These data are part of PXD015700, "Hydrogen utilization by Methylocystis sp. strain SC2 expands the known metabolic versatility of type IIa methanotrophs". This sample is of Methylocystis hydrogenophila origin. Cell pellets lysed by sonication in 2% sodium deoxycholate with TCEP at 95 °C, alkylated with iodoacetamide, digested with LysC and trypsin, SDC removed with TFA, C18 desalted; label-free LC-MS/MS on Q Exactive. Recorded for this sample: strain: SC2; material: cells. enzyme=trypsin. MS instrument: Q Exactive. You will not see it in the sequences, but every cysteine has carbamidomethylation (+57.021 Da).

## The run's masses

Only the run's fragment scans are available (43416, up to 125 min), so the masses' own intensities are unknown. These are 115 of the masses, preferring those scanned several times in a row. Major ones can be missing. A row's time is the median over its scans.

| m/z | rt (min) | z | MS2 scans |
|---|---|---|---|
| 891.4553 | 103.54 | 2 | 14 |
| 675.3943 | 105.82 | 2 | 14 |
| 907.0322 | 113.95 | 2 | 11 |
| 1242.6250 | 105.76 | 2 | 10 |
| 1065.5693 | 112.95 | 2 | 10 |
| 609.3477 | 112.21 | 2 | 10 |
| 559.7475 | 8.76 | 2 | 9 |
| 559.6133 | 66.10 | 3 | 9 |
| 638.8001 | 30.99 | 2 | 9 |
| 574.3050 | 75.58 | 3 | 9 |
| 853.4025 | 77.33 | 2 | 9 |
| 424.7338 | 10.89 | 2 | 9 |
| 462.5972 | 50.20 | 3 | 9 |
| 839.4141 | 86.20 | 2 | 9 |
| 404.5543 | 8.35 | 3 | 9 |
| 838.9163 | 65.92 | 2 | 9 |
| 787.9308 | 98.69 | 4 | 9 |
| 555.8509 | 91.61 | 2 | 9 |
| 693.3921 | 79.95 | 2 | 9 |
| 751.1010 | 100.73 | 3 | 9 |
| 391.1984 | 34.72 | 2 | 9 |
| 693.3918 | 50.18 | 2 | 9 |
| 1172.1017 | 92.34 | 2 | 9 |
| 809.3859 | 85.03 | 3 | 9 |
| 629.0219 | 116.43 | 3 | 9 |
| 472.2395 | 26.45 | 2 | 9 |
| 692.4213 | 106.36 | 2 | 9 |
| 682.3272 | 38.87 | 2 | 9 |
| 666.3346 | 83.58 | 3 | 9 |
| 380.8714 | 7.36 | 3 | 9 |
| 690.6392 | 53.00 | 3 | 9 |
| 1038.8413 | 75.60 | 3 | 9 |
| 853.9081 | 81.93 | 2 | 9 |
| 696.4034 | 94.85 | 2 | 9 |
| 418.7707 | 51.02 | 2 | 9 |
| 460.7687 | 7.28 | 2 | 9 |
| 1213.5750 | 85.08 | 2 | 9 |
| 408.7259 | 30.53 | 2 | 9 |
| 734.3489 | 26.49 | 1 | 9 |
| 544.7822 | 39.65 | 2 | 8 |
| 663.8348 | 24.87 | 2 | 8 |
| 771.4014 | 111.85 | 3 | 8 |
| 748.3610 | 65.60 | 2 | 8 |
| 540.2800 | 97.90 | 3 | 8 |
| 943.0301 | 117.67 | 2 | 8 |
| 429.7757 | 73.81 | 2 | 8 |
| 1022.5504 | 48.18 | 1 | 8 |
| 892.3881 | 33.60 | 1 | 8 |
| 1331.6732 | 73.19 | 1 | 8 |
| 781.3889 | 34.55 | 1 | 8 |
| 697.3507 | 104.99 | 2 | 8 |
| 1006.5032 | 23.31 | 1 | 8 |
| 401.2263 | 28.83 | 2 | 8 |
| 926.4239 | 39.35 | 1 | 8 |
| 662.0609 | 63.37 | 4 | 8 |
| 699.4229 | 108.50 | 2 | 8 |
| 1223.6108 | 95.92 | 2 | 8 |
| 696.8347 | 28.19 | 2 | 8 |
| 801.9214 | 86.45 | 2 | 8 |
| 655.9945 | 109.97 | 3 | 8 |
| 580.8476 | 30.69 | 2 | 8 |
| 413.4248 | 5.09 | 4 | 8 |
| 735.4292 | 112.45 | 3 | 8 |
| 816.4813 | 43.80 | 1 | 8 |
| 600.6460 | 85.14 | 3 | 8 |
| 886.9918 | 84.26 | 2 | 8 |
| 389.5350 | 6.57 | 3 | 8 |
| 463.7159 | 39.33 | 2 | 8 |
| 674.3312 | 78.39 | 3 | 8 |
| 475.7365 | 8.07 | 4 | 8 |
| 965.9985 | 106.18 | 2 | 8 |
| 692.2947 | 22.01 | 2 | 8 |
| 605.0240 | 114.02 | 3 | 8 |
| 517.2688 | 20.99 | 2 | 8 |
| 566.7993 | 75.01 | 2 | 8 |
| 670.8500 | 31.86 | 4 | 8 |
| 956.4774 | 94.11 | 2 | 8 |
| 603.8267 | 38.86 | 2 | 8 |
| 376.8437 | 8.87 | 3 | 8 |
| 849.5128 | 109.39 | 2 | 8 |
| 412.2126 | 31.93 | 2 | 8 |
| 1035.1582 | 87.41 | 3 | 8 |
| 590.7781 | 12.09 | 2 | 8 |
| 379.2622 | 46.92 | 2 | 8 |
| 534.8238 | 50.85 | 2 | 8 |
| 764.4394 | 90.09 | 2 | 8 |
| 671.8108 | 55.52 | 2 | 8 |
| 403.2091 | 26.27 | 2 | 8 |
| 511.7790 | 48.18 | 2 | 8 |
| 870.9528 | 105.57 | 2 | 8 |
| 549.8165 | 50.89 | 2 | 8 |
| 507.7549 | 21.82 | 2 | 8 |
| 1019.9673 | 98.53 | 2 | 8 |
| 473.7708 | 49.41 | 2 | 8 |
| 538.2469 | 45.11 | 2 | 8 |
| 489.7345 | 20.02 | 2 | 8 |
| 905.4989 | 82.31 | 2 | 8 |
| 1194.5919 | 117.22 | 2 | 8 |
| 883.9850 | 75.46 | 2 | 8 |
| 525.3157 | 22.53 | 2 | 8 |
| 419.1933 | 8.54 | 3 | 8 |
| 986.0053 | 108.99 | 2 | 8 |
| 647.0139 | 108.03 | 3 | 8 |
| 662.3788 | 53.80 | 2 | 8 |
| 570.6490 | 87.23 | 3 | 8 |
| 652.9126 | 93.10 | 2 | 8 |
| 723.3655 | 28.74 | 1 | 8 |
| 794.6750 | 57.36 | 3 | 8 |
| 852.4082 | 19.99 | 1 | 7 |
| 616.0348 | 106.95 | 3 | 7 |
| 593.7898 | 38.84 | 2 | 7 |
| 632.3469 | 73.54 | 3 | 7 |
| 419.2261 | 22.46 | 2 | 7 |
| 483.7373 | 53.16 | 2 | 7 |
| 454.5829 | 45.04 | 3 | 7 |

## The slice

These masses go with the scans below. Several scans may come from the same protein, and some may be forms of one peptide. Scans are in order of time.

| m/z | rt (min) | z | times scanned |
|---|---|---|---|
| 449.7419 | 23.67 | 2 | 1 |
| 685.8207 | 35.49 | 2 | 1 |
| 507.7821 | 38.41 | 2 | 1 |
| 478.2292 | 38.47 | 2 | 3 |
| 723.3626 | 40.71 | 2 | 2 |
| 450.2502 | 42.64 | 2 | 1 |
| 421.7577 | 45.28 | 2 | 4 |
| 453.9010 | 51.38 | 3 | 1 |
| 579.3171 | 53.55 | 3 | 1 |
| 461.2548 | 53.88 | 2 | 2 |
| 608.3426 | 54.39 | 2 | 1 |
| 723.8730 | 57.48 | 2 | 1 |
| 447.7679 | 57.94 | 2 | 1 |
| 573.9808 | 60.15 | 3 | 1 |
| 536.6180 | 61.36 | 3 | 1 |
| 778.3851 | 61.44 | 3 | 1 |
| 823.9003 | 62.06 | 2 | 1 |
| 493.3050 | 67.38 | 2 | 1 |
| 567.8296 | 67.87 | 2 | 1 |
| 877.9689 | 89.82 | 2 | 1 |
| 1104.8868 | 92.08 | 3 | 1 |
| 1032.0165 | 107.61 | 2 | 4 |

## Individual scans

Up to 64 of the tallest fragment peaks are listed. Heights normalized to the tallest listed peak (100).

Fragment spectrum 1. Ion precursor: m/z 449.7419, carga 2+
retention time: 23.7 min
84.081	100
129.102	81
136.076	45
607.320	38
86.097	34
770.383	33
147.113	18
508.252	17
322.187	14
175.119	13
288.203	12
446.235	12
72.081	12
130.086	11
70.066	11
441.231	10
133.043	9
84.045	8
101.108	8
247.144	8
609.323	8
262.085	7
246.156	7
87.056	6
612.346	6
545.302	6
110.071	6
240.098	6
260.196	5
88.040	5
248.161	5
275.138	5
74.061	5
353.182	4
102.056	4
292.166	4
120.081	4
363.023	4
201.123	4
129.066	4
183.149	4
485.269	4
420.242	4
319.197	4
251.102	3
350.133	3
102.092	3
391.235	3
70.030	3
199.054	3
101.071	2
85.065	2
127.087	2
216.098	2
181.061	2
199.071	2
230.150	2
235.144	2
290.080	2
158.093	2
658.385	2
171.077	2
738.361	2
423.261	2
Suggested sequence: KYVGEFR
Probability correct: 0.99
Annotation: 72.081 -> imm. V, 84.045 -> imm. E-H2O, 84.081 -> imm. K-NH3, 101.108 -> a1, 102.056 -> imm. E, 120.081 -> imm. F, 136.076 -> imm. Y, 158.093 -> y1-NH3, 175.119 -> y1, 275.138 -> b2-NH3, 292.166 -> b2, 322.187 -> y2, 391.235 -> b3, 441.231 -> p-NH3^2, 508.252 -> y4, 607.320 -> y5, 770.383 -> y6

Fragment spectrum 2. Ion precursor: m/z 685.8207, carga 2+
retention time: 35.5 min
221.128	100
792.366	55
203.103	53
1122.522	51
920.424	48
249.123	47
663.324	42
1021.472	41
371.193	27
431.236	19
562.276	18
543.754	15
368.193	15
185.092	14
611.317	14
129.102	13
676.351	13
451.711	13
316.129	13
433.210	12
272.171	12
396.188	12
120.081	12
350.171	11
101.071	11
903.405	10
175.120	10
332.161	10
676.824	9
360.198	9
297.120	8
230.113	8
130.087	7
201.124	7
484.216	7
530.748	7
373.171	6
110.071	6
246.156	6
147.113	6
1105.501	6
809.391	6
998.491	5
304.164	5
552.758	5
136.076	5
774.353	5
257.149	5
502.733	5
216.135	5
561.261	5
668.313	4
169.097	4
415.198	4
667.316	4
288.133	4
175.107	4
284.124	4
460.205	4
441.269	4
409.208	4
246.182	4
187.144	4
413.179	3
Suggested sequence: TFTTQETMANAR
Probability correct: 0.99
Annotation: 101.071 -> imm. Q, 120.081 -> imm. F, 175.107 -> int(TT-CO), 175.120 -> y1, 185.092 -> int(TT-H2O), 203.103 -> int(TT), 221.128 -> a2, 230.113 -> int(TQ), 246.156 -> y2, 249.123 -> b2, 350.171 -> b3, 360.198 -> y3, 431.236 -> y4, 433.210 -> b4-H2O, 451.711 -> y8-H2O^2, 460.205 -> int(TTQE), 552.758 -> y10-H2O^2, 561.261 -> b5-H2O, 562.276 -> y5, 663.324 -> y6, 774.353 -> y7-H2O, 792.366 -> y7, 903.405 -> y8-NH3, 920.424 -> y8, 1021.472 -> y9, 1105.501 -> y10-NH3, 1122.522 -> y10

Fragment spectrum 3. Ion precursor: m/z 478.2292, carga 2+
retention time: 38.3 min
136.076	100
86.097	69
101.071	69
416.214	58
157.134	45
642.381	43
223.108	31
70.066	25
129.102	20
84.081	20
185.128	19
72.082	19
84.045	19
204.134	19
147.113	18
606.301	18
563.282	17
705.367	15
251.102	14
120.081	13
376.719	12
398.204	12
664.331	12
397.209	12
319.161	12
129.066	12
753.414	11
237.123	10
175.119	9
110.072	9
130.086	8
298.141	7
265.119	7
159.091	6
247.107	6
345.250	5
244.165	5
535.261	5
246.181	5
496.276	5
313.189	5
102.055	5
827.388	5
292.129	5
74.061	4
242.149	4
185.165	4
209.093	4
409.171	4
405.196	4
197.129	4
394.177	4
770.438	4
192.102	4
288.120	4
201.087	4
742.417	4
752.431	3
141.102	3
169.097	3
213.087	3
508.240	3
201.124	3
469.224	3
Suggested sequence: GAYTFPDGK
Probability correct: 0.99
Annotation: 70.066 -> imm. P, 74.061 -> imm. T, 84.081 -> imm. K-NH3, 101.071 -> a2, 120.081 -> imm. F, 129.066 -> b2, 129.102 -> y1-H2O, 130.086 -> y1-NH3, 136.076 -> imm. Y, 147.113 -> y1, 204.134 -> y2, 213.087 -> int(PD), 237.123 -> int(YT-CO), 247.107 -> int(YT-H2O), 265.119 -> int(YT), 292.129 -> b3, 319.161 -> y3, 398.204 -> y4-H2O, 405.196 -> y7-H2O^2, 416.214 -> y4, 469.224 -> p-H2O^2, 563.282 -> y5, 664.331 -> y6, 827.388 -> y7

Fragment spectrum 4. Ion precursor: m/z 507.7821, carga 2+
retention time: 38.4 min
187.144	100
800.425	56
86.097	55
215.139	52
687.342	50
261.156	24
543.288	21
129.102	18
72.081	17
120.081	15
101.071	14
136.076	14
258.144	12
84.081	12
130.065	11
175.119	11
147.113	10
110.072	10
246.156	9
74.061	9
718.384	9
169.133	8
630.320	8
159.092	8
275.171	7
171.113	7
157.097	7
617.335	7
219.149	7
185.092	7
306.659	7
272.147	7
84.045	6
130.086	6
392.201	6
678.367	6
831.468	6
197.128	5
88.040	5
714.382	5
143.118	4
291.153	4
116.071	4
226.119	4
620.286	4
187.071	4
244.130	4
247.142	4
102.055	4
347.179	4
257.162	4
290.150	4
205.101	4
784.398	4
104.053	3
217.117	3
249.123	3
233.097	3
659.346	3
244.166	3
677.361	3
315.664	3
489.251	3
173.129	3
Suggested sequence: unknown

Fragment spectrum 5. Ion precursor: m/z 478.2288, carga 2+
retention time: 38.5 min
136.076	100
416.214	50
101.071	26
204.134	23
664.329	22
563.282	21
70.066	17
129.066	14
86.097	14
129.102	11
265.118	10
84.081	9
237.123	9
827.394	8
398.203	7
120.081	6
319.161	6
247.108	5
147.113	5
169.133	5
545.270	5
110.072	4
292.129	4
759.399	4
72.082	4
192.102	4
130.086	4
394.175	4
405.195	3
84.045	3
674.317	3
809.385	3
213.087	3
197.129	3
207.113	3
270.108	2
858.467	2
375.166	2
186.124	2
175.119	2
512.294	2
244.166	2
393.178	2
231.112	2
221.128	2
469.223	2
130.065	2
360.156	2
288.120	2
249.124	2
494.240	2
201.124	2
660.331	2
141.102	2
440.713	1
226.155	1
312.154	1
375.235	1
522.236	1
The same precursor as scan 3 and at about the same time. Shared peaks include scan 3's b3, y1, y2, y3, y4, y5, y6 and y7.
Suggested sequence: GAYTFPDGK
Probability correct: 0.99
Annotation: 70.066 -> imm. P, 84.081 -> imm. K-NH3, 101.071 -> a2, 120.081 -> imm. F, 129.066 -> b2, 129.102 -> y1-H2O, 130.086 -> y1-NH3, 136.076 -> imm. Y, 147.113 -> y1, 186.124 -> y2-H2O, 204.134 -> y2, 213.087 -> int(PD), 221.128 -> int(TF-CO), 231.112 -> int(TF-H2O), 237.123 -> int(YT-CO), 247.108 -> int(YT-H2O), 249.124 -> int(TF), 265.118 -> int(YT), 270.108 -> int(PDG), 292.129 -> b3, 319.161 -> y3, 360.156 -> int(FPD), 375.166 -> b4-H2O, 393.178 -> b4, 398.203 -> y4-H2O, 405.195 -> y7-H2O^2, 416.214 -> y4, 440.713 -> y8-H2O^2, 469.223 -> p-H2O^2, 522.236 -> b5-H2O, 545.270 -> y5-H2O, 563.282 -> y5, 664.329 -> y6, 809.385 -> y7-H2O, 827.394 -> y7

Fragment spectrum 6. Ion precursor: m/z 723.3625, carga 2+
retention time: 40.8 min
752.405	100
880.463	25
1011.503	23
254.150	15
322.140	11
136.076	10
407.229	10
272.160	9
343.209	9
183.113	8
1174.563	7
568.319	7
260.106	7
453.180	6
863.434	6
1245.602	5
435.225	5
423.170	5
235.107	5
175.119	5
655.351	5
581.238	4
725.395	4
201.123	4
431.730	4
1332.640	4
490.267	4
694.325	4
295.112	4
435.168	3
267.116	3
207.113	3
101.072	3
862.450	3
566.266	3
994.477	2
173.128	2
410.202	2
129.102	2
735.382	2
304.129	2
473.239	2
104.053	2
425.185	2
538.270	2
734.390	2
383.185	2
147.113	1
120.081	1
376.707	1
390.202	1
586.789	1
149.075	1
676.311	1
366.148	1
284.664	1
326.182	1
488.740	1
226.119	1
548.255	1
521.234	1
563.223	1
Suggested sequence: ISAYMQPSPQPAR
Probability correct: 0.99
Annotation: 101.072 -> imm. Q, 104.053 -> imm. M, 136.076 -> imm. Y, 173.128 -> a2, 175.119 -> y1, 183.113 -> b2-H2O, 201.123 -> b2, 207.113 -> int(AY-CO), 226.119 -> int(QP), 235.107 -> int(AY), 254.150 -> b3-H2O, 260.106 -> int(MQ), 267.116 -> int(YM-CO), 272.160 -> b3, 295.112 -> int(YM), 304.129 -> int(SAY-H2O), 322.140 -> int(SAY), 326.182 -> y3-NH3, 343.209 -> y3, 366.148 -> int(AYM), 376.707 -> y7^2, 407.229 -> a4, 410.202 -> int(QPSP), 423.170 -> int(YMQ), 431.730 -> y8-H2O^2, 435.225 -> b4, 453.180 -> int(SAYM), 538.270 -> a5, 548.255 -> b5-H2O, 566.266 -> b5, 568.319 -> y5, 655.351 -> y6, 676.311 -> b6-H2O, 694.325 -> b6, 734.390 -> y7-H2O, 735.382 -> y7-NH3, 752.405 -> y7, 862.450 -> y8-H2O, 863.434 -> y8-NH3, 880.463 -> y8, 994.477 -> y9-NH3, 1011.503 -> y9, 1174.563 -> y10, 1245.602 -> y11, 1332.640 -> y12

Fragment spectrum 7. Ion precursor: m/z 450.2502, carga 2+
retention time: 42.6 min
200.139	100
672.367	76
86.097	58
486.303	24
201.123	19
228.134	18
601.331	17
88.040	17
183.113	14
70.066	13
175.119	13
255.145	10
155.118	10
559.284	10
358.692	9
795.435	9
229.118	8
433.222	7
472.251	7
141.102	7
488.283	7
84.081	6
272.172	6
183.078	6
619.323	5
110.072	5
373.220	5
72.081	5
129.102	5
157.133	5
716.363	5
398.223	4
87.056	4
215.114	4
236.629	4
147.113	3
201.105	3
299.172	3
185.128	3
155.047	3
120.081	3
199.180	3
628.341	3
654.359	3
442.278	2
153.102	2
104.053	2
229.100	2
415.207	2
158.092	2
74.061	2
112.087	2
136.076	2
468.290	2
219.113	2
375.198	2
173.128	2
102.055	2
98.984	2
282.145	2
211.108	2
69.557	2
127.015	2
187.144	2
Suggested sequence: NIADLTPR
Probability correct: 0.99
Annotation: 70.066 -> imm. P, 74.061 -> imm. T, 86.097 -> imm. L/I, 87.056 -> a1, 88.040 -> imm. D, 112.087 -> imm. R-NH3, 157.133 -> int(IA-CO), 158.092 -> y1-NH3, 175.119 -> y1, 185.128 -> int(IA), 200.139 -> a2, 201.123 -> int(DL-CO), 211.108 -> b2-NH3, 228.134 -> b2, 229.118 -> int(DL), 255.145 -> y2-NH3, 272.172 -> y2, 282.145 -> b3-NH3, 299.172 -> b3, 373.220 -> y3, 468.290 -> y4-H2O, 486.303 -> y4, 601.331 -> y5, 654.359 -> y6-H2O, 672.367 -> y6

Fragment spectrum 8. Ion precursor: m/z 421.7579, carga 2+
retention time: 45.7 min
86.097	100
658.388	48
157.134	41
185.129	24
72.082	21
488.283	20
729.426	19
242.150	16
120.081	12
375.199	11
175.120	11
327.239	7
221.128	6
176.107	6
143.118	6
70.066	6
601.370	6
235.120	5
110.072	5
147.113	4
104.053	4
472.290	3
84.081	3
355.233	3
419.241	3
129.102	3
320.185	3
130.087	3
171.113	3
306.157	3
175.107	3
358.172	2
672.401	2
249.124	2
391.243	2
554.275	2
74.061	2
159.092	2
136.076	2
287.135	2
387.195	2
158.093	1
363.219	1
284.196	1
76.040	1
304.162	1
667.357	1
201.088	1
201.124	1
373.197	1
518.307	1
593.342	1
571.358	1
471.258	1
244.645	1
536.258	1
Suggested sequence: LAGLIAER
Probability correct: 0.75
Close rivals: LAGILAER, probability 0.20
The sequence fits with Ile and with Leu.
Annotation (top candidate): 86.097 -> imm. L/I, 143.118 -> int(GL-CO), 157.134 -> a2, 158.093 -> y1-NH3, 171.113 -> int(GL), 175.120 -> y1, 185.129 -> b2, 201.088 -> int(AE), 242.150 -> b3, 244.645 -> y4^2, 284.196 -> int(GLI), 287.135 -> y2-NH3, 304.162 -> y2, 327.239 -> a4, 355.233 -> b4, 358.172 -> y3-NH3, 375.199 -> y3, 471.258 -> y4-NH3, 488.283 -> y4, 601.370 -> y5, 658.388 -> y6, 729.426 -> y7

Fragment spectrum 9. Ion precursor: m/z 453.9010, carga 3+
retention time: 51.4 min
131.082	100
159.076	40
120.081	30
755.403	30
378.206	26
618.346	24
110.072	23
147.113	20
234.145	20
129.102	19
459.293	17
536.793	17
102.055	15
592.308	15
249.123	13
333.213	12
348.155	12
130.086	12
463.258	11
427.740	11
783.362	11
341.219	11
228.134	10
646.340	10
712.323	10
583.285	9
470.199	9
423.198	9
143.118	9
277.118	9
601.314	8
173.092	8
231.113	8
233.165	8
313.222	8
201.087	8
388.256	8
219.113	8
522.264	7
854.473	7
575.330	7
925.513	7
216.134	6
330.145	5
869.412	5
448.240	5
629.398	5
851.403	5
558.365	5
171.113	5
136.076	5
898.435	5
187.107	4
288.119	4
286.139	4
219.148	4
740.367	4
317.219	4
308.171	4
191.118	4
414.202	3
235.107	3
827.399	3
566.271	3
Suggested sequence: SAEFAVHGIDVSK
Probability correct: 0.99
Annotation: 102.055 -> imm. E, 110.072 -> imm. H, 120.081 -> imm. F, 129.102 -> y1-H2O, 130.086 -> y1-NH3, 131.082 -> a2, 143.118 -> int(AV-CO), 147.113 -> y1, 159.076 -> b2, 171.113 -> int(AV), 173.092 -> int(AE-CO), 187.107 -> int(VS), 191.118 -> int(FA-CO), 201.087 -> int(AE), 216.134 -> y2-H2O, 219.113 -> int(FA), 234.145 -> y2, 249.123 -> int(EF-CO), 277.118 -> int(EF), 286.139 -> int(GID), 288.119 -> b3, 308.171 -> int(AVH), 330.145 -> int(AEF-H2O), 333.213 -> y3, 348.155 -> int(AEF), 378.206 -> y7^2, 423.198 -> int(HGID), 427.740 -> y8^2, 448.240 -> y4, 463.258 -> y9^2, 536.793 -> y10^2, 592.308 -> y11-H2O^2, 601.314 -> y11^2, 618.346 -> y6, 755.403 -> y7, 854.473 -> y8, 925.513 -> y9

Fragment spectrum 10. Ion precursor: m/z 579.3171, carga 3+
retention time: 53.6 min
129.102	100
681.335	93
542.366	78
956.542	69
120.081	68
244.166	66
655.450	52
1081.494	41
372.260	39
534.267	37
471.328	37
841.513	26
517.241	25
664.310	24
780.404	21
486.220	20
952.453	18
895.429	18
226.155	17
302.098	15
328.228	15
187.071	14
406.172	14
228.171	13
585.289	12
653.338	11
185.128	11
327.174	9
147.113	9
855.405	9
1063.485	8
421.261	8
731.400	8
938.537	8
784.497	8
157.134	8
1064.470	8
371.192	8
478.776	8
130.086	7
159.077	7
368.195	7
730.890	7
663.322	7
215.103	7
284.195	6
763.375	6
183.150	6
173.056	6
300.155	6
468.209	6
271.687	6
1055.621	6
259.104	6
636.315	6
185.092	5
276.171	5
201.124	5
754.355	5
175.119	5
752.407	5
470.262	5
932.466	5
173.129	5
Suggested sequence: KFSGNFVDGELAVKPK
Probability correct: 0.99
Annotation: 120.081 -> imm. F, 129.102 -> y1-H2O, 130.086 -> y1-NH3, 147.113 -> y1, 157.134 -> int(LA-CO), 159.077 -> int(GE-CO), 173.056 -> int(DG), 185.128 -> int(LA), 187.071 -> int(GE), 215.103 -> int(VD), 226.155 -> y2-H2O, 228.171 -> int(VK), 244.166 -> y2, 259.104 -> int(SGN), 271.687 -> y5^2, 276.171 -> b2, 284.195 -> int(LAV), 300.155 -> int(GEL), 302.098 -> int(DGE), 328.228 -> y6^2, 371.192 -> int(GELA), 372.260 -> y3, 406.172 -> int(FSGN), 421.261 -> y8^2, 470.262 -> y9-NH3^2, 471.328 -> y4, 478.776 -> y9^2, 517.241 -> b5-NH3, 534.267 -> b5, 542.366 -> y5, 653.338 -> a6, 655.450 -> y6, 663.322 -> b6-H2O, 664.310 -> b6-NH3, 681.335 -> b6, 730.890 -> y14^2, 752.407 -> a7, 763.375 -> b7-NH3, 780.404 -> b7, 784.497 -> y7, 841.513 -> y8, 895.429 -> b8, 938.537 -> y9-H2O, 952.453 -> b9, 956.542 -> y9, 1063.485 -> b10-H2O, 1064.470 -> b10-NH3, 1081.494 -> b10

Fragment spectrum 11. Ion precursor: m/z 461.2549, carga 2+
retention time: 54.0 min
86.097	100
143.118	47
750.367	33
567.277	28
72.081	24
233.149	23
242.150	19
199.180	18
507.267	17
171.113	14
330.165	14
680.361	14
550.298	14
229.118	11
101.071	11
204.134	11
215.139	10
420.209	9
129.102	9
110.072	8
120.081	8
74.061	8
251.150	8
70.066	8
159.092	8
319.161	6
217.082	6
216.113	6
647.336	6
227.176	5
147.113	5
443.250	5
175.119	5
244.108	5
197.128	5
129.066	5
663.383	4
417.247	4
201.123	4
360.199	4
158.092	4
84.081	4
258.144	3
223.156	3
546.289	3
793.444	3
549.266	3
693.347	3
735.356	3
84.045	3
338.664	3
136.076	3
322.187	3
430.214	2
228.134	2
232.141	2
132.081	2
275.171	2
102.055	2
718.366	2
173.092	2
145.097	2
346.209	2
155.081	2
Suggested sequence: GALIFTDGK
Probability correct: 0.99
Annotation: 74.061 -> imm. T, 84.081 -> imm. K-NH3, 86.097 -> imm. L/I, 101.071 -> a2, 120.081 -> imm. F, 129.066 -> b2, 129.102 -> y1-H2O, 147.113 -> y1, 204.134 -> y2, 242.150 -> b3, 319.161 -> y3, 420.209 -> y4, 549.266 -> y5-H2O, 567.277 -> y5, 680.361 -> y6, 793.444 -> y7

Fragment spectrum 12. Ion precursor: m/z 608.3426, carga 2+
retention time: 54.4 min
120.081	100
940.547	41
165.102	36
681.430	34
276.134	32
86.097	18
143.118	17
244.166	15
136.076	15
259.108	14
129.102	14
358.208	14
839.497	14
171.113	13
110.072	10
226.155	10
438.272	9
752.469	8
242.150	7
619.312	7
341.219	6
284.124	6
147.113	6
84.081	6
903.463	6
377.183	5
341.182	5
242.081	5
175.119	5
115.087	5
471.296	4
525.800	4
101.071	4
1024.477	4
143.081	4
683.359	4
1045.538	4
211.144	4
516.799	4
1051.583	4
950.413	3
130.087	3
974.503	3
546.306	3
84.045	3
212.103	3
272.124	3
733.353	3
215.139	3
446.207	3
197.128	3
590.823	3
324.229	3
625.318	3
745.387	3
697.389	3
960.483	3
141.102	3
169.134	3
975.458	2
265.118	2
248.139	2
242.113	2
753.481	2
Suggested sequence: FQTSAPLINPK
Probability correct: 0.90
Annotation: 84.045 -> imm. Q-NH3, 84.081 -> imm. K-NH3, 86.097 -> imm. L/I, 101.071 -> imm. Q, 120.081 -> imm. F, 129.102 -> y1-H2O, 130.087 -> y1-NH3, 147.113 -> y1, 211.144 -> int(PL), 212.103 -> int(NP), 226.155 -> y2-H2O, 244.166 -> y2, 248.139 -> a2, 259.108 -> b2-NH3, 276.134 -> b2, 324.229 -> int(PLI), 341.182 -> y3-NH3, 341.219 -> y6^2, 358.208 -> y3, 377.183 -> b3, 438.272 -> int(PLIN), 446.207 -> b4-H2O, 471.296 -> y4, 525.800 -> y10-H2O^2, 681.430 -> y6, 745.387 -> b7, 752.469 -> y7, 839.497 -> y8, 940.547 -> y9, 1051.583 -> y10-NH3
Likely co-fragmented peptide: AVAAGLNPM[Oxidation]DLK/2 at m/z 608.32, with 171.113 -> b2, 242.150 -> b3, 619.312 -> y5, 733.353 -> y6, 903.463 -> y8, 974.503 -> y9, 1045.538 -> y10

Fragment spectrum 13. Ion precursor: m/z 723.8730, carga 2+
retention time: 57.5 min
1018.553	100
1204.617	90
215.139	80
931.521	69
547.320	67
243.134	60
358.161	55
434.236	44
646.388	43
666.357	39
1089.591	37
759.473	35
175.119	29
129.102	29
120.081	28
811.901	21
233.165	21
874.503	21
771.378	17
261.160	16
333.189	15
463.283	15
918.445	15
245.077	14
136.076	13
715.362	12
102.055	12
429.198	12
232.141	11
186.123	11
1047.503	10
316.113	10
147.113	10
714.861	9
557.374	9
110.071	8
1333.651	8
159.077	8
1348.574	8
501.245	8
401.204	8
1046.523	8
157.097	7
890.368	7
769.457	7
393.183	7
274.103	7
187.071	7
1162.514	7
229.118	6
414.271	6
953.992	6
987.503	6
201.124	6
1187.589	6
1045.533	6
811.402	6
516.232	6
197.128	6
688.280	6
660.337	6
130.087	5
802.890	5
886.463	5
Suggested sequence: unidentified
A peptide near this m/z would explain some peaks: VGEDEFGNVYYR/2 at m/z 724.33, with 157.097 -> b2, 175.119 -> y1, 501.245 -> y3, 771.378 -> y6, 918.445 -> y7, 1162.514 -> y9, 1348.574 -> y11

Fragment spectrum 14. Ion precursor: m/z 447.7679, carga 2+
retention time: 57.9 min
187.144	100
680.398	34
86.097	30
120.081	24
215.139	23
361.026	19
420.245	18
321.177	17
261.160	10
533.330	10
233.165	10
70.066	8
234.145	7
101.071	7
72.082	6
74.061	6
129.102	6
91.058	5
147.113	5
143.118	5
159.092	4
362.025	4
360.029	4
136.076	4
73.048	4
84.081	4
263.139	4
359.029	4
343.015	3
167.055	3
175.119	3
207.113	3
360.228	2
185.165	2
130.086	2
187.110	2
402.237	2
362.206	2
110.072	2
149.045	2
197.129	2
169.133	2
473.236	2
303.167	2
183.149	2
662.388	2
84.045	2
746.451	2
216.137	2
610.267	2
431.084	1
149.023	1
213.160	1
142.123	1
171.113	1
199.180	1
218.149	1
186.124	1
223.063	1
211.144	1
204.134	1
Suggested sequence: TLFIVSSK
Probability correct: 0.99
Annotation: 72.082 -> imm. V, 74.061 -> a1, 84.081 -> imm. K-NH3, 86.097 -> imm. L/I, 120.081 -> imm. F, 129.102 -> y1-H2O, 130.086 -> y1-NH3, 147.113 -> y1, 185.165 -> int(IV-CO), 187.144 -> a2, 197.129 -> b2-H2O, 213.160 -> int(IV), 215.139 -> b2, 233.165 -> int(LF-CO), 234.145 -> y2, 261.160 -> int(LF), 303.167 -> y3-H2O, 321.177 -> y3, 360.228 -> int(FIV), 362.206 -> b3, 402.237 -> y4-H2O, 420.245 -> y4, 533.330 -> y5, 662.388 -> y6-H2O, 680.398 -> y6

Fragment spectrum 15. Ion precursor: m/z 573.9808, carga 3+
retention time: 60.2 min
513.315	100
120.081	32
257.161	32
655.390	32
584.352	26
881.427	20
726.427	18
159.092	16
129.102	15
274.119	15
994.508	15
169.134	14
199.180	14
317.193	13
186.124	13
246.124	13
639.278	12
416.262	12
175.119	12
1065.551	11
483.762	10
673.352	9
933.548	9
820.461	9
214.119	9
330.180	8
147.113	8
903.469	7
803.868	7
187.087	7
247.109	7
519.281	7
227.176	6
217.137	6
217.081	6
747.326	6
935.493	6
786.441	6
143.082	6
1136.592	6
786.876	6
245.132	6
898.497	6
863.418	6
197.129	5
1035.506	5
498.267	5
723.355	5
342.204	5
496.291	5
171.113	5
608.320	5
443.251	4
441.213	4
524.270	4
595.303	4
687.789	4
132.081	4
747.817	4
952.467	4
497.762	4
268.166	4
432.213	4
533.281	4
Suggested sequence: SWLAHQTGLAAAPVAAR
Probability correct: 0.99
Annotation: 143.082 -> int(AA), 159.092 -> imm. W, 169.134 -> int(PV-CO), 171.113 -> int(GL), 175.119 -> y1, 197.129 -> int(PV), 214.119 -> int(AAA), 246.124 -> a2, 257.161 -> y5^2, 268.166 -> int(APV), 274.119 -> b2, 317.193 -> y3, 416.262 -> y4, 432.213 -> b8-H2O^2, 441.213 -> b8^2, 496.291 -> y5-NH3, 497.762 -> b9^2, 498.267 -> b9^2 iso1, 513.315 -> y5, 524.270 -> b10-H2O^2, 533.281 -> b10^2, 584.352 -> y6, 595.303 -> b5, 655.390 -> y7, 723.355 -> b6, 726.427 -> y8, 863.418 -> b8-H2O, 881.427 -> b8, 994.508 -> b9, 1065.551 -> b10, 1136.592 -> b11

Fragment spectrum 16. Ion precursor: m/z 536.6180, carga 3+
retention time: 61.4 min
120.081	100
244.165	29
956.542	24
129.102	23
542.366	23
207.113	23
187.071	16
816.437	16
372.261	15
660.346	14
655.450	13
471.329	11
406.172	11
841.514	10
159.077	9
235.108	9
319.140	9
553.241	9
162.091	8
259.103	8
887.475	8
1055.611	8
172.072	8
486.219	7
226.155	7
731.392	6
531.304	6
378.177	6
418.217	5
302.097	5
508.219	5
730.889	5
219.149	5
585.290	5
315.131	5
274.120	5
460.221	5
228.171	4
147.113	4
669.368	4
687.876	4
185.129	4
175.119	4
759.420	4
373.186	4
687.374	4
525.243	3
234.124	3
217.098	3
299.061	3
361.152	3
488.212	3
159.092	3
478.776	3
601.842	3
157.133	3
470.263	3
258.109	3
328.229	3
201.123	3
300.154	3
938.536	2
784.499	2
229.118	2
Relative to scan 10, this peptide measures about 128.10 Da lighter. The peaks in common include that scan's y5, y6, y6^2, y7, y8, y9, y9^2 and y14^2. Moved by the same mass: that scan's b5 to 406.172 (b4 here), b6 to 553.241 (b5 here).
Suggested sequence: FSGNFVDGELAVKPK
Probability correct: 0.99
Annotation: 120.081 -> imm. F, 129.102 -> y1-H2O, 147.113 -> y1, 157.133 -> int(LA-CO), 159.077 -> int(GE-CO), 172.072 -> int(GN), 185.129 -> int(LA), 187.071 -> int(GE), 207.113 -> a2, 217.098 -> b2-H2O, 226.155 -> y2-H2O, 228.171 -> int(VK), 235.108 -> b2, 244.165 -> y2, 259.103 -> int(SGN), 274.120 -> b3-H2O, 300.154 -> int(GEL), 302.097 -> int(DGE), 319.140 -> int(GNF), 328.229 -> y6^2, 372.261 -> y3, 378.177 -> a4, 406.172 -> b4, 470.263 -> y9-NH3^2, 471.329 -> y4, 478.776 -> y9^2, 525.243 -> a5, 542.366 -> y5, 553.241 -> b5, 601.842 -> y11^2, 655.450 -> y6, 687.374 -> y13^2, 687.876 -> y13^2 iso1, 730.889 -> y14^2, 731.392 -> y14^2 iso1, 784.499 -> y7, 841.514 -> y8, 938.536 -> y9-H2O, 956.542 -> y9, 1055.611 -> y10

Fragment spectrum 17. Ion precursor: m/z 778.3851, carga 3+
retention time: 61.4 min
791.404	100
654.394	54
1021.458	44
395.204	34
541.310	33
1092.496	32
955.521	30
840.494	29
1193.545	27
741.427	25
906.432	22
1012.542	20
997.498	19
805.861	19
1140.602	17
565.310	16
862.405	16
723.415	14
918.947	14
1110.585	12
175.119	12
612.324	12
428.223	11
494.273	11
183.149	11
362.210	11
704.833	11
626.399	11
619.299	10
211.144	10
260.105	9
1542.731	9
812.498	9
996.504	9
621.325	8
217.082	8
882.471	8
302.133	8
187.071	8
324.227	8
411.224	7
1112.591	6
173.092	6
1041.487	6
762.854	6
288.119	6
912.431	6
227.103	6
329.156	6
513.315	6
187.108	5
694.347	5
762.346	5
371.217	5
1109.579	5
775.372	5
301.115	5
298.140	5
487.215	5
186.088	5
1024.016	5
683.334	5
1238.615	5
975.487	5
Suggested sequence: RGDVIISVDGQTADDPEAVGYR
Probability correct: 0.99
Annotation: 173.092 -> int(TA), 175.119 -> y1, 186.088 -> int(GQ), 187.071 -> int(AD), 187.108 -> int(SV), 227.103 -> int(PE), 288.119 -> int(TAD), 298.140 -> int(PEA), 301.115 -> int(DGQ), 302.133 -> int(SVD), 329.156 -> b3, 362.210 -> b7-H2O^2, 371.217 -> b7^2, 395.204 -> y3, 428.223 -> b4, 494.273 -> y4, 513.315 -> a5, 541.310 -> b5, 565.310 -> y5, 612.324 -> b12-H2O^2, 621.325 -> b12^2, 626.399 -> a6, 654.394 -> b6, 694.347 -> y6, 723.415 -> b7-H2O, 741.427 -> b7, 791.404 -> y7, 812.498 -> a8, 840.494 -> b8, 906.432 -> y8, 955.521 -> b9, 1012.542 -> b10, 1021.458 -> y9, 1092.496 -> y10, 1140.602 -> b11, 1193.545 -> y11, 1542.731 -> b15

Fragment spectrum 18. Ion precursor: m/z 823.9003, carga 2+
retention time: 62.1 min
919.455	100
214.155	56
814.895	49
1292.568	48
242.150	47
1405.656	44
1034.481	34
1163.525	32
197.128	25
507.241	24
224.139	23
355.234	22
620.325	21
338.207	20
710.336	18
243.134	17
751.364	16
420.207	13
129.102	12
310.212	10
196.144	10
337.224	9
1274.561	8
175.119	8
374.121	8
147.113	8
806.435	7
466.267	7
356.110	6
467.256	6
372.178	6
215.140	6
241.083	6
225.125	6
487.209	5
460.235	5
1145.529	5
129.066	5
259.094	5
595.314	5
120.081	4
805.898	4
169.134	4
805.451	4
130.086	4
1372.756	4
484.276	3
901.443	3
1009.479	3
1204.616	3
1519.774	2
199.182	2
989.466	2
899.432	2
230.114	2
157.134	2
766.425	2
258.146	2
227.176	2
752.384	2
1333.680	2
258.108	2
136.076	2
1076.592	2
Suggested sequence: QLIEEDPAM[Oxidation]LSGGE[Methyl]K
Probability correct: 0.55
Annotation: 129.102 -> y1-H2O, 130.086 -> y1-NH3, 147.113 -> y1, 199.182 -> int(LI-CO), 214.155 -> a2, 215.140 -> int(IE-CO), 224.139 -> b2-H2O, 225.125 -> b2-NH3, 227.176 -> int(LI), 241.083 -> int(EE-H2O), 242.150 -> b2, 243.134 -> int(IE), 258.108 -> int(GGE[Methyl]), 258.146 -> int(LSG), 259.094 -> int(EE), 337.224 -> b3-H2O, 338.207 -> b3-NH3, 355.234 -> b3, 356.110 -> int(EED-H2O), 372.178 -> int(IEE), 374.121 -> int(EED), 460.235 -> y9^2, 466.267 -> b4-H2O, 484.276 -> b4, 595.314 -> b5-H2O, 710.336 -> b6-H2O, 751.364 -> y7, 814.895 -> p-H2O^2, 901.443 -> y9-H2O, 919.455 -> y9, 1034.481 -> y10, 1163.525 -> y11, 1274.561 -> y12-H2O, 1292.568 -> y12, 1405.656 -> y13

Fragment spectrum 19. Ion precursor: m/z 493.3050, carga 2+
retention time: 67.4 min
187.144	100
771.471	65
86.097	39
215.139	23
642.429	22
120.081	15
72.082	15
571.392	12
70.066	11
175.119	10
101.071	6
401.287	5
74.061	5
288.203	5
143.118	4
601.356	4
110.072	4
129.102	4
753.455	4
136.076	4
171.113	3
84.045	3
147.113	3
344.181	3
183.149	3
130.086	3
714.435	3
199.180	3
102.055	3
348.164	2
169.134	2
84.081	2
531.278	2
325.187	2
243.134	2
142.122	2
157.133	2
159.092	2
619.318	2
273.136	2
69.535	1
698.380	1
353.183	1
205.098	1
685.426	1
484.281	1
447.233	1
Suggested sequence: TIEAGLIIR
Probability correct: 0.50
Close rivals: TIEAGLILR, probability 0.50
The sequence fits with Ile and with Leu.
Annotation (top candidate): 74.061 -> a1, 84.045 -> imm. E-H2O, 86.097 -> imm. L/I, 102.055 -> imm. E, 143.118 -> int(GL-CO), 171.113 -> int(GL), 175.119 -> y1, 187.144 -> a2, 215.139 -> b2, 243.134 -> int(IE), 288.203 -> y2, 344.181 -> b3, 401.287 -> y3, 571.392 -> y5, 642.429 -> y6, 753.455 -> y7-H2O, 771.471 -> y7

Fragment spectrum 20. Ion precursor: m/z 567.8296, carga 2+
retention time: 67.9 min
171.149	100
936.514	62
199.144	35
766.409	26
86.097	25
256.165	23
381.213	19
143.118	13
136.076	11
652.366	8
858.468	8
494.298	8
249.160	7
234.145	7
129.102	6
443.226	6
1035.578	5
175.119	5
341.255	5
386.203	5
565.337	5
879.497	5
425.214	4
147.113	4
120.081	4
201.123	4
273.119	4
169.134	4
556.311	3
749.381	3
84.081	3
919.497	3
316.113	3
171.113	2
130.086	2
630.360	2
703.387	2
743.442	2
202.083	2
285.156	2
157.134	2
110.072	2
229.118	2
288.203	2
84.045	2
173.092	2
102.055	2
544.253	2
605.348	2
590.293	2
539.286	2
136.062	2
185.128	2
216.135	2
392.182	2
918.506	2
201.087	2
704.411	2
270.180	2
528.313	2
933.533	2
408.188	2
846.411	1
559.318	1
Suggested sequence: VVGINSAIFSK
Probability correct: 0.99
Annotation: 84.081 -> imm. K-NH3, 86.097 -> imm. L/I, 120.081 -> imm. F, 129.102 -> y1-H2O, 130.086 -> y1-NH3, 143.118 -> int(GI-CO), 147.113 -> y1, 157.134 -> int(AI-CO), 171.113 -> int(GI), 171.149 -> a2, 185.128 -> int(AI), 199.144 -> b2, 202.083 -> int(NS), 216.135 -> y2-H2O, 234.145 -> y2, 256.165 -> b3, 270.180 -> int(VGI), 273.119 -> int(NSA), 285.156 -> int(GIN), 381.213 -> y3, 386.203 -> int(INSA), 494.298 -> y4, 559.318 -> p-NH3^2, 565.337 -> y5, 652.366 -> y6, 749.381 -> y7-NH3, 766.409 -> y7, 879.497 -> y8, 918.506 -> y9-H2O, 919.497 -> y9-NH3, 936.514 -> y9, 1035.578 -> y10

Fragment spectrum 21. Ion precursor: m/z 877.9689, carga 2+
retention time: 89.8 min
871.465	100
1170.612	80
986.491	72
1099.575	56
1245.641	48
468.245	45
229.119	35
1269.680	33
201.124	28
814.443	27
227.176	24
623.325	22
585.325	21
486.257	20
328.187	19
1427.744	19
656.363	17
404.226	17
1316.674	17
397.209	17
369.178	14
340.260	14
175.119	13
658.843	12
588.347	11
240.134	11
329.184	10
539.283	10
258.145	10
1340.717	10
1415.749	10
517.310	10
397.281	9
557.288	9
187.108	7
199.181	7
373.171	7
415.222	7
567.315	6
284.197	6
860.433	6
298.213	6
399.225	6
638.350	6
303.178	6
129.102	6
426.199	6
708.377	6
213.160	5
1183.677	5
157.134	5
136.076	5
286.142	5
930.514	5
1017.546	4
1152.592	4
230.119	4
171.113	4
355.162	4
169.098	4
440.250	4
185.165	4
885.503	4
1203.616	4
Suggested sequence: DIVSAVALDGPEALTQR
Probability correct: 0.99
Annotation: 169.098 -> int(VS-H2O), 171.113 -> int(AV), 175.119 -> y1, 185.165 -> int(IV-CO), 187.108 -> int(VS), 201.124 -> a2, 213.160 -> int(IV), 229.119 -> b2, 240.134 -> int(VSA-H2O), 258.145 -> int(VSA), 284.197 -> int(VAL), 286.142 -> int(LDG), 303.178 -> y2, 328.187 -> b3, 329.184 -> int(SAVA), 355.162 -> int(GPEA), 397.209 -> b4-H2O, 399.225 -> int(VALD), 404.226 -> y3, 415.222 -> b4, 468.245 -> b5-H2O, 486.257 -> b5, 517.310 -> y4, 567.315 -> b6-H2O, 585.325 -> b6, 588.347 -> y5, 638.350 -> b7-H2O, 656.363 -> b7, 814.443 -> y7, 871.465 -> y8, 986.491 -> y9, 1099.575 -> y10, 1152.592 -> y11-H2O, 1170.612 -> y11, 1269.680 -> y12, 1340.717 -> y13, 1427.744 -> y14

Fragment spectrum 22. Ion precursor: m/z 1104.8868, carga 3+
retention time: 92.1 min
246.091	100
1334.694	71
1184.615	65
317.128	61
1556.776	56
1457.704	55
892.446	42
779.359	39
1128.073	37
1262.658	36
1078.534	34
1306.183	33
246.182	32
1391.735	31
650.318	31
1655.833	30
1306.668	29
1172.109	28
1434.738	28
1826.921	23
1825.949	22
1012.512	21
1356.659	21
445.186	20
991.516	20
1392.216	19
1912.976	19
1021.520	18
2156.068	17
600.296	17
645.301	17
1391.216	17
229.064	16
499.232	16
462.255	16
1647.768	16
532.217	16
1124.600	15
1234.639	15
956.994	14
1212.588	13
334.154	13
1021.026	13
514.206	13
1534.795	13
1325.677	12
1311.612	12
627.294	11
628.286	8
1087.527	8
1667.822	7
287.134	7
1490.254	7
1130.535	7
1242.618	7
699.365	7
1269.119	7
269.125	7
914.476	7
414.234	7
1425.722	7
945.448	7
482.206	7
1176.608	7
Suggested sequence: NMAQSLGSGVIVDQSGLVVTNNHVIEGMTDVK
Probability correct: 0.99
Annotation: 229.064 -> b2-NH3, 246.091 -> b2, 246.182 -> y2, 269.125 -> int(AQS-H2O), 287.134 -> int(AQS), 317.128 -> b3, 414.234 -> int(VVTN), 445.186 -> b4, 462.255 -> y4, 514.206 -> b5-H2O, 532.217 -> b5, 627.294 -> b6-H2O, 645.301 -> b6, 650.318 -> y6, 779.359 -> y7, 892.446 -> y8, 945.448 -> b10, 956.994 -> y18^2, 991.516 -> y9, 1012.512 -> y19-NH3^2, 1021.026 -> y19^2, 1021.520 -> y19^2 iso1, 1078.534 -> y20^2, 1128.073 -> y21^2, 1184.615 -> y22^2, 1242.618 -> y11, 1262.658 -> y24^2, 1306.183 -> y25^2, 1325.677 -> y26-H2O^2, 1334.694 -> y26^2, 1356.659 -> y12, 1391.216 -> y27^2, 1434.738 -> y28^2, 1457.704 -> y13, 1490.254 -> y29-NH3^2, 1556.776 -> y14, 1655.833 -> y15, 1825.949 -> y17, 1912.976 -> y18, 2156.068 -> y20

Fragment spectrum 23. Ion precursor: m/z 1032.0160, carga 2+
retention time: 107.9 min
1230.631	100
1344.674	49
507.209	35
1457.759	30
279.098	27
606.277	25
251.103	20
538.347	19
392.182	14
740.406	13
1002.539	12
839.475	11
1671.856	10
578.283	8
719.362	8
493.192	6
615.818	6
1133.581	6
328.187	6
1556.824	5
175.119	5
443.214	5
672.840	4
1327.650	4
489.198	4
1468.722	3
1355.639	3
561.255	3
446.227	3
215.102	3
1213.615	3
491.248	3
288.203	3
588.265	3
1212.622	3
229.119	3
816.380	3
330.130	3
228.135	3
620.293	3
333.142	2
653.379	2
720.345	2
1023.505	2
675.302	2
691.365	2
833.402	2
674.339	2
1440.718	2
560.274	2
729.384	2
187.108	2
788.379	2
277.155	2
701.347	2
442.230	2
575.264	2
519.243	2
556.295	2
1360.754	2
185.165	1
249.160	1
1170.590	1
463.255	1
Suggested sequence: none found

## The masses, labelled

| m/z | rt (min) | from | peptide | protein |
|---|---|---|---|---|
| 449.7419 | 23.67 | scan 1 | KYVGEFR | MORN motif containing protein (A0ABX6EIX1) |
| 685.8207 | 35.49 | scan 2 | TFTTQETMANAR | pgi |
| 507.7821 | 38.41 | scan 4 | unassigned | - |
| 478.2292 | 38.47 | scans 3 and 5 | GAYTFPDGK | MORN motif containing protein (A0ABX6EIX1) |
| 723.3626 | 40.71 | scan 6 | ISAYMQPSPQPAR | CBS domain-containing protein (A0ABX6EDL0) |
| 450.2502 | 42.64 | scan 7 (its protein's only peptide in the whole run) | NIADLTPR | NADH-quinone oxidoreductase subunit M (A0A3G8M094) (rests on one peptide) |
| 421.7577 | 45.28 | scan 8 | LAGLIAER (I or L uncertain) | CBS domain-containing protein (A0ABX6EDL0) |
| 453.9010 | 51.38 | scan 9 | SAEFAVHGIDVSK | Glycoside hydrolase family 25 protein (A0ABX6EG29) |
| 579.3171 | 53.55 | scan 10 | KFSGNFVDGELAVKPK | MORN motif containing protein (A0ABX6EIX1) |
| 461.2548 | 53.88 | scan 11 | GALIFTDGK | MORN motif containing protein (A0ABX6EIX1) |
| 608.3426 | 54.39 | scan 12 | FQTSAPLINPK | Glycoside hydrolase family 25 protein (A0ABX6EG29) |
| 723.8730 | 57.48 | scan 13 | unassigned | - |
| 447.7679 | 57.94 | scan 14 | TLFIVSSK | a variant or close relative of pgi |
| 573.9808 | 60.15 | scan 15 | SWLAHQTGLAAAPVAAR | Glycoside hydrolase family 25 protein (A0ABX6EG29) |
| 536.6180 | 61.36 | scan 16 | FSGNFVDGELAVKPK | MORN motif containing protein (A0ABX6EIX1) |
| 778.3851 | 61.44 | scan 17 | RGDVIISVDGQTADDPEAVGYR | DegQ family serine endoprotease (A0A3G8M849) |
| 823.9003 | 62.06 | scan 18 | QLIEEDPAM[Oxidation]LSGGE[Methyl]K (uncertain) | Glycoside hydrolase family 25 protein (A0ABX6EG29), if the peptide is right |
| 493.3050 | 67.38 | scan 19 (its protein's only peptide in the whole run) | TIEAGLIIR (I or L uncertain) | Helicase (A0A9W6GYY0) (rests on one peptide) |
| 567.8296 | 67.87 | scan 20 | VVGINSAIFSK | DegQ family serine endoprotease (A0A3G8M849) |
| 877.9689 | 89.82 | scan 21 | DIVSAVALDGPEALTQR | CBS domain-containing protein (A0ABX6EDL0) |
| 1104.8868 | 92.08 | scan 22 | NMAQSLGSGVIVDQSGLVVTNNHVIEGMTDVK | DegQ family serine endoprotease (A0A3G8M849) |
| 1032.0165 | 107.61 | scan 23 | unassigned | - |

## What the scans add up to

- Scans 1, 3, 5, 10, 11 and 16: 5 peptides of MORN motif containing protein (F7D13_11560, A0ABX6EIX1, Methylocystis rosea). These scans cover residues 70-78, 148-163 and 264-279 of its 332 residues.
- Scans 2 and 14: 2 peptides of Glucose-6-phosphate isomerase (pgi, A0ABX6ED79, Methylocystis rosea) or of its close relatives.
- Scans 6, 8 and 21: 3 peptides of CBS domain-containing protein (F7D13_02360, A0ABX6EDL0, Methylocystis rosea). These scans cover residues 47-84 of its 143 residues.
- Scans 9, 12 and 15: 3 peptides of Glycoside hydrolase family 25 protein (F7D13_06570, A0ABX6EG29, Methylocystis rosea). These scans cover residues 41-51, 74-86 and 279-295 of its 335 residues. Scan 18 may belong here too.
- Scans 17, 20 and 22: 3 peptides of DegQ family serine endoprotease (EHO51_12525, A0A3G8M849, Methylocystis rosea). These scans cover residues 115-146, 253-263 and 339-360 of its 496 residues.